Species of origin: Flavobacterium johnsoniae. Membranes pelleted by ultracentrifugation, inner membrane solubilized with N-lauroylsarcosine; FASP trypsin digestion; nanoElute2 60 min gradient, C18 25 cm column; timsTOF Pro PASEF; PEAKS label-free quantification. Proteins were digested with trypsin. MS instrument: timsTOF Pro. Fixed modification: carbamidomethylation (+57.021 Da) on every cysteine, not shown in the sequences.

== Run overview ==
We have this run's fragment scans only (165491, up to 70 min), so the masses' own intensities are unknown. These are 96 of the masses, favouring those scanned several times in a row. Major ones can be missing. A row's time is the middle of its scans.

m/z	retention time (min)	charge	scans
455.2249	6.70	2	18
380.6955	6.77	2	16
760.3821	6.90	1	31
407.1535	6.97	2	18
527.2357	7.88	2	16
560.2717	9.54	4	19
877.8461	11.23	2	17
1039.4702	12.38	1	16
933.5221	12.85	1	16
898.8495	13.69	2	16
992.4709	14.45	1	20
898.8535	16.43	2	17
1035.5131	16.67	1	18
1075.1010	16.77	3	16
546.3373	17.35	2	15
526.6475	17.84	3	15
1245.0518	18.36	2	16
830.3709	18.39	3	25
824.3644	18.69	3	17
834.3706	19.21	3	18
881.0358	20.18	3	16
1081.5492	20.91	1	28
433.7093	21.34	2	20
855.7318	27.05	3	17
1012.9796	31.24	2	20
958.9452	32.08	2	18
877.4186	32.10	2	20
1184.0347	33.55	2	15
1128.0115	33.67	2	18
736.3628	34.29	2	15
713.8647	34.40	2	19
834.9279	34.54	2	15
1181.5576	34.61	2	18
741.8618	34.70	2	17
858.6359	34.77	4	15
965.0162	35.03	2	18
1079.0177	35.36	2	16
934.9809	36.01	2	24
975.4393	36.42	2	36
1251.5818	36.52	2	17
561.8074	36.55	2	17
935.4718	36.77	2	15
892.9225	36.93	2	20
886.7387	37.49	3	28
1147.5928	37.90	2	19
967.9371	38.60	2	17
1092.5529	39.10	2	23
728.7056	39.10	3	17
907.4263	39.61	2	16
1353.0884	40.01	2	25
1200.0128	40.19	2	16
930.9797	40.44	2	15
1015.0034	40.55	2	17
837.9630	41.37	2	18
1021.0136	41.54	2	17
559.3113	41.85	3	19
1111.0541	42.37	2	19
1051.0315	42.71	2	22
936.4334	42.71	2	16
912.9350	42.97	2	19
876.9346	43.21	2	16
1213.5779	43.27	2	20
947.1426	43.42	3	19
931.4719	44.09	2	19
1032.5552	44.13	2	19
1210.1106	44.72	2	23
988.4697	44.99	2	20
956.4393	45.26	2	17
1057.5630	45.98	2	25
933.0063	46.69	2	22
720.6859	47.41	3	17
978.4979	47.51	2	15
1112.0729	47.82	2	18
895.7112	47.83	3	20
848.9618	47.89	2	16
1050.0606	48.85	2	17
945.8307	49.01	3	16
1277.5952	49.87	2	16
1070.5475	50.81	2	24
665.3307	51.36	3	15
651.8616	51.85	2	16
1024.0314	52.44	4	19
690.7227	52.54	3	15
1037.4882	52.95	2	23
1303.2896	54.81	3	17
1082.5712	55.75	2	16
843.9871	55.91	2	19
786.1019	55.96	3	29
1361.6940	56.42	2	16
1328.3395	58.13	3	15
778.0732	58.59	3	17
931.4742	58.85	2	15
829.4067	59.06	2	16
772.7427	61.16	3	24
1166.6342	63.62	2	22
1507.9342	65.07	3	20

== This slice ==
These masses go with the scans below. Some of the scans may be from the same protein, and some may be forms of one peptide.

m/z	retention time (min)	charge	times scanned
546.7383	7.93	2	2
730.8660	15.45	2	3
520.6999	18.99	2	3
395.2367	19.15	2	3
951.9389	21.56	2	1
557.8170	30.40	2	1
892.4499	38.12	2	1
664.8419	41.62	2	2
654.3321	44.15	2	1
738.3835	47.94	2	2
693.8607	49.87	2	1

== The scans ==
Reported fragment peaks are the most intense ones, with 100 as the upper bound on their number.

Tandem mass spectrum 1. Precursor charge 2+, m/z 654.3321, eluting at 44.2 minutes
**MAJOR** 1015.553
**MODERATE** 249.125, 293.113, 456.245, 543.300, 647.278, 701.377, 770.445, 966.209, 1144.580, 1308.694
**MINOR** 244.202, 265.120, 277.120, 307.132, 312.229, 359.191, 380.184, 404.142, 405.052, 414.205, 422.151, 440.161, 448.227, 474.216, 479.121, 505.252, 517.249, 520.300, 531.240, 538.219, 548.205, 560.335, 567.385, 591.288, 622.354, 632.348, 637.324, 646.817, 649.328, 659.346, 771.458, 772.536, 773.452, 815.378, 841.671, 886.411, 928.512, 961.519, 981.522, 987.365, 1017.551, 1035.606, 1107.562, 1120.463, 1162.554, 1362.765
Top hit: YESSALLSYFK
How sure: high
Protein: Outer membrane protein beta-barrel domain-containing protein (Fjoh_0241, A5FNE1)
Interpreted peaks: 265.120 is a2, 293.113 is b2, 359.191 is SSAL internal, 456.245 is y8-NH3++, 538.219 is b5, 770.445 is y6, 928.512 is y8, 1015.553 is y9, 1144.580 is y10

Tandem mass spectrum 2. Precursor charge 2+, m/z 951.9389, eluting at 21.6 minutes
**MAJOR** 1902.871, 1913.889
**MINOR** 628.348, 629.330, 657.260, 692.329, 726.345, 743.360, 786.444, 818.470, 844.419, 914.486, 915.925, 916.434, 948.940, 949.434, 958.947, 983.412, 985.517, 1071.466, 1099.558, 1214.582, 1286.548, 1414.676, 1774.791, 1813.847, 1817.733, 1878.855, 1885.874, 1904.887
Top hit: AGEFSYNETTDKDINAK
How sure: low
Protein: Putative beta-barrel porin-2, OmpL-like. bbp2 (SAMN05444388_102523, A0A1M5JHC9), if the peptide is right
Interpreted peaks: 916.434 is y16++, 1774.791 is y15, 1813.847 is y16-H2O, 1902.871 is p

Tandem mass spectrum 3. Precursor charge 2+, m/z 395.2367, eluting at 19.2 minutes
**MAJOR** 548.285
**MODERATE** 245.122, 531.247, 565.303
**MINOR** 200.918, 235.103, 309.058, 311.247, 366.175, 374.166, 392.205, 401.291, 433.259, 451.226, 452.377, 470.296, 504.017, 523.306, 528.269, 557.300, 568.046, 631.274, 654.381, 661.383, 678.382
Top hit: KIMVNGK
How sure: moderate
Protein: Outer membrane protein beta-barrel domain-containing protein (Fjoh_0241, A5FNE1), if the peptide is right
Interpreted peaks: 548.285 is y5, 661.383 is y6

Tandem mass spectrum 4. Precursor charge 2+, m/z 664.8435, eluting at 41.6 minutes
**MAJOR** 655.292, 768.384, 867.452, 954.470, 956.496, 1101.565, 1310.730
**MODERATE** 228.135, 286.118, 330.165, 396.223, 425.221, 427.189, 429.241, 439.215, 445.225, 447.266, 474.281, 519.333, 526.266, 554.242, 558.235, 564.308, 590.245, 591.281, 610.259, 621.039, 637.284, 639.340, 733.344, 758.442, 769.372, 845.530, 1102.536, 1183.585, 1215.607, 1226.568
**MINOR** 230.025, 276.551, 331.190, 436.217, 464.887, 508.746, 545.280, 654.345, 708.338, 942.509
Top hit: LNFSVITDYEK
How sure: very high
Protein: Outer membrane protein beta-barrel domain-containing protein (Fjoh_0241, A5FNE1)
Interpreted peaks: 228.135 is b2, 330.165 is ITD internal, 425.221 is y7-H2O++, 439.215 is y3, 554.242 is y4, 637.284 is y5-H2O, 655.292 is y5, 768.384 is y6, 867.452 is y7, 954.470 is y8, 1101.565 is y9, 1215.607 is y10

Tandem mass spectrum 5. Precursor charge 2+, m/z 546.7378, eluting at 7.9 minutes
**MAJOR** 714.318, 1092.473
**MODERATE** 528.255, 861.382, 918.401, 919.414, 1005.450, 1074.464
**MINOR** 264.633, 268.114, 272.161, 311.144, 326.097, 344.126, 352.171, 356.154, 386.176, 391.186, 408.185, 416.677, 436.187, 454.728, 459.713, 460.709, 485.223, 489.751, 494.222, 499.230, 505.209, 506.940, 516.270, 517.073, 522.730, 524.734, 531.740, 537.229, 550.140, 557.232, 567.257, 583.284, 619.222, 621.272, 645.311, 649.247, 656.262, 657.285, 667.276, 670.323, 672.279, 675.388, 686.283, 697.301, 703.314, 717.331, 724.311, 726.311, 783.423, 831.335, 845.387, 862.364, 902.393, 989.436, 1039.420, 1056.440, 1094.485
Top hit: unassigned

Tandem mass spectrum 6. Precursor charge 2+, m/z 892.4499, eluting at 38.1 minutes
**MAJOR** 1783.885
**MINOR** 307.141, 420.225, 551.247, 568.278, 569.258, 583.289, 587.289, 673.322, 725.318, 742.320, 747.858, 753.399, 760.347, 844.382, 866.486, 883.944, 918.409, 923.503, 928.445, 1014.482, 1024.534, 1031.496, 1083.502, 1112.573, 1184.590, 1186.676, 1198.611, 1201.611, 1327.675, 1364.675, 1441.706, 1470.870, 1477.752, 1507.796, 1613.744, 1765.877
Top hit: LGTANESSTGIGLYLCK
How sure: very high
Protein: histidine kinase (SAMN05444388_105247, A0A1M5P5Y4)
Interpreted peaks: 307.141 is y2, 420.225 is y3, 568.278 is b6-H2O, 569.258 is b6-NH3, 583.289 is y4, 673.322 is b7, 747.858 is y14-H2O++, 753.399 is y6, 760.347 is b8, 844.382 is b9-NH3, 866.486 is y7, 883.944 is p-NH3++, 918.409 is b10, 923.503 is y8, 1014.482 is b11-NH3, 1024.534 is y9, 1031.496 is b11, 1184.590 is b13-NH3, 1198.611 is y11, 1201.611 is b13, 1327.675 is y12, 1364.675 is b14, 1441.706 is y13, 1477.752 is b15, 1783.885 is p

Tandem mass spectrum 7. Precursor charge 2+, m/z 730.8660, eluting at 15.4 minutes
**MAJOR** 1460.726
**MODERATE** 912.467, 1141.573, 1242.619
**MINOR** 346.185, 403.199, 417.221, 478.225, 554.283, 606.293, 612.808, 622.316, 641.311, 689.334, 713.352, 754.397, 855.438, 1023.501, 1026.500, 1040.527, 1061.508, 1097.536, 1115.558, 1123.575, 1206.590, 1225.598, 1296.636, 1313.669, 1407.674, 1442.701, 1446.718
Top hit: no peptide assigned

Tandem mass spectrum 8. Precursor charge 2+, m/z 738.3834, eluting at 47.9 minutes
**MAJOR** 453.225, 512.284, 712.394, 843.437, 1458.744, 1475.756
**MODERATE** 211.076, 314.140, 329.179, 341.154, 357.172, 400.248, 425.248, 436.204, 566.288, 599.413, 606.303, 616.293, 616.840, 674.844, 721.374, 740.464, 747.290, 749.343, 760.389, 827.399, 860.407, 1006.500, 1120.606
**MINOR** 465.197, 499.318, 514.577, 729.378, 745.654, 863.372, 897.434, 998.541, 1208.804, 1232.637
Top hit: QDLIYMLSHDLK
How sure: very high
Protein: histidine kinase (SAMN05444388_105247, A0A1M5P5Y4)
Interpreted peaks: 329.179 is a3, 357.172 is b3, 512.284 is y4, 616.293 is b5-NH3, 616.840 is y10++, 712.394 is y6, 729.378 is p-H2O++, 843.437 is y7, 860.407 is b7-NH3, 1006.500 is y8, 1475.756 is p

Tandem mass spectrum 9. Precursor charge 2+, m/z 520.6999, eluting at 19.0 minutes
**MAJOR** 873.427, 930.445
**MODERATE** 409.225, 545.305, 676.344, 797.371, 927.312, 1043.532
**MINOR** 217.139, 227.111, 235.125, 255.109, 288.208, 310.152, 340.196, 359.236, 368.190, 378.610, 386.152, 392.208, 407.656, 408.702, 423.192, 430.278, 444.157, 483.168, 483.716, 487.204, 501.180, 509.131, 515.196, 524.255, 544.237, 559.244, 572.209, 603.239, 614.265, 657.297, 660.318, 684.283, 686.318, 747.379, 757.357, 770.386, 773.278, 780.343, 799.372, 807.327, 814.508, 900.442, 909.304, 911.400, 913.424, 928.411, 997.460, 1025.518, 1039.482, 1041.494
Top hit: none found

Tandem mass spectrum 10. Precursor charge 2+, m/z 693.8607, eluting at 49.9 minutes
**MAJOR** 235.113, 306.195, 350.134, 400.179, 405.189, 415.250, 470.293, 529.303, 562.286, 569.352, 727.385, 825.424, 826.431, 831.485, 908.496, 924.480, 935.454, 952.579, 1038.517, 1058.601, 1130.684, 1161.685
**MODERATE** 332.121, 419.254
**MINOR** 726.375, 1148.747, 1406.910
Top hit: DFSIVVYTLSDK
How sure: high
Protein: Outer membrane protein beta-barrel domain-containing protein (Fjoh_0241, A5FNE1)
Interpreted peaks: 332.121 is b3-H2O, 350.134 is b3, 562.286 is b5, 726.375 is y6, 825.424 is y7

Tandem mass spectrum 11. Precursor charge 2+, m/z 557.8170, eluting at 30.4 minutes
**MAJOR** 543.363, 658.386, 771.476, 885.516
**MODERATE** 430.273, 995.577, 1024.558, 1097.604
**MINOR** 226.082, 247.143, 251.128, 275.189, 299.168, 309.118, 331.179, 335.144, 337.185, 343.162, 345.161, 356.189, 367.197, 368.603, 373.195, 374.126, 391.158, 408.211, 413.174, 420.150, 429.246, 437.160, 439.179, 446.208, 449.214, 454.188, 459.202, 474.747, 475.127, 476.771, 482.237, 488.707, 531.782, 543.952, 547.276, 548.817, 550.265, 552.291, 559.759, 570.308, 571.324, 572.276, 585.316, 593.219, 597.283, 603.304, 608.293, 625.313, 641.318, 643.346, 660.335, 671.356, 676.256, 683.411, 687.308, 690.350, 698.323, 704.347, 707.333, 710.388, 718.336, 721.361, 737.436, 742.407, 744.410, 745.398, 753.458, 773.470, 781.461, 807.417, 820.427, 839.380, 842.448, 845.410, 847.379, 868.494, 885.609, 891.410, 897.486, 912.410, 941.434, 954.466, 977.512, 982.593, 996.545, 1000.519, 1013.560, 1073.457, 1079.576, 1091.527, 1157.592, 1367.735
Top hit: TQNIDLGVVR
How sure: very high
Protein: Outer membrane protein beta-barrel domain-containing protein (Fjoh_0241, A5FNE1)
Interpreted peaks: 343.162 is NID internal, 430.273 is y4, 543.363 is y5, 548.817 is p-H2O++, 572.276 is b5, 658.386 is y6, 753.458 is y7-H2O, 771.476 is y7, 868.494 is y8-NH3, 885.516 is y8, 995.577 is y9-H2O, 996.545 is y9-NH3, 1013.560 is y9

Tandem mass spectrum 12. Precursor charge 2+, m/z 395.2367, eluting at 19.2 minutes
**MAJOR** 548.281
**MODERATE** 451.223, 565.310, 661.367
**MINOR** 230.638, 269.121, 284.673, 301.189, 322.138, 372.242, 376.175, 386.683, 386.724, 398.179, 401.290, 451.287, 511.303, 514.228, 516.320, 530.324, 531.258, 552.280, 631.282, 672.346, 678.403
Top hit: KIMVNGK
How sure: moderate
Protein: Outer membrane protein beta-barrel domain-containing protein (Fjoh_0241, A5FNE1), if the peptide is right
Interpreted peaks: 284.673 is b5-H2O++, 386.724 is p-NH3++, 531.258 is y5-NH3, 548.281 is y5, 661.367 is y6

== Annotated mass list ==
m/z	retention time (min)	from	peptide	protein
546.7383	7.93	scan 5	unknown	-
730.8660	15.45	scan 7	unknown	-
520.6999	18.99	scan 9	unknown	-
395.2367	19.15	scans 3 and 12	KIMVNGK (uncertain)	Outer membrane protein beta-barrel domain-containing protein (A5FNE1), if the peptide is right
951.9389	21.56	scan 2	AGEFSYNETTDKDINAK (uncertain)	Putative beta-barrel porin-2, OmpL-like. bbp2 (A0A1M5JHC9), if the peptide is right
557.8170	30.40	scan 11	TQNIDLGVVR	Outer membrane protein beta-barrel domain-containing protein (A5FNE1)
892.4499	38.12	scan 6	LGTANESSTGIGLYLCK	histidine kinase (A0A1M5P5Y4)
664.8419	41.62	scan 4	LNFSVITDYEK	Outer membrane protein beta-barrel domain-containing protein (A5FNE1)
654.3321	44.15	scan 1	YESSALLSYFK	Outer membrane protein beta-barrel domain-containing protein (A5FNE1)
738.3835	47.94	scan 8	QDLIYMLSHDLK	histidine kinase (A0A1M5P5Y4)
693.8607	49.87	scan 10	DFSIVVYTLSDK	Outer membrane protein beta-barrel domain-containing protein (A5FNE1)

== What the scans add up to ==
- Scans 1, 4, 10 and 11: 4 peptides of Outer membrane protein beta-barrel domain-containing protein (Fjoh_0241, A5FNE1). These scans cover residues 74-85, 120-129, 275-285 and 534-544 of its 929 residues. Scans 3 and 12 may belong here too.
- Scans 6 and 8: 2 peptides of histidine kinase (SAMN05444388_105247, A0A1M5P5Y4). These scans cover residues 106-117 and 283-299 of its 329 residues.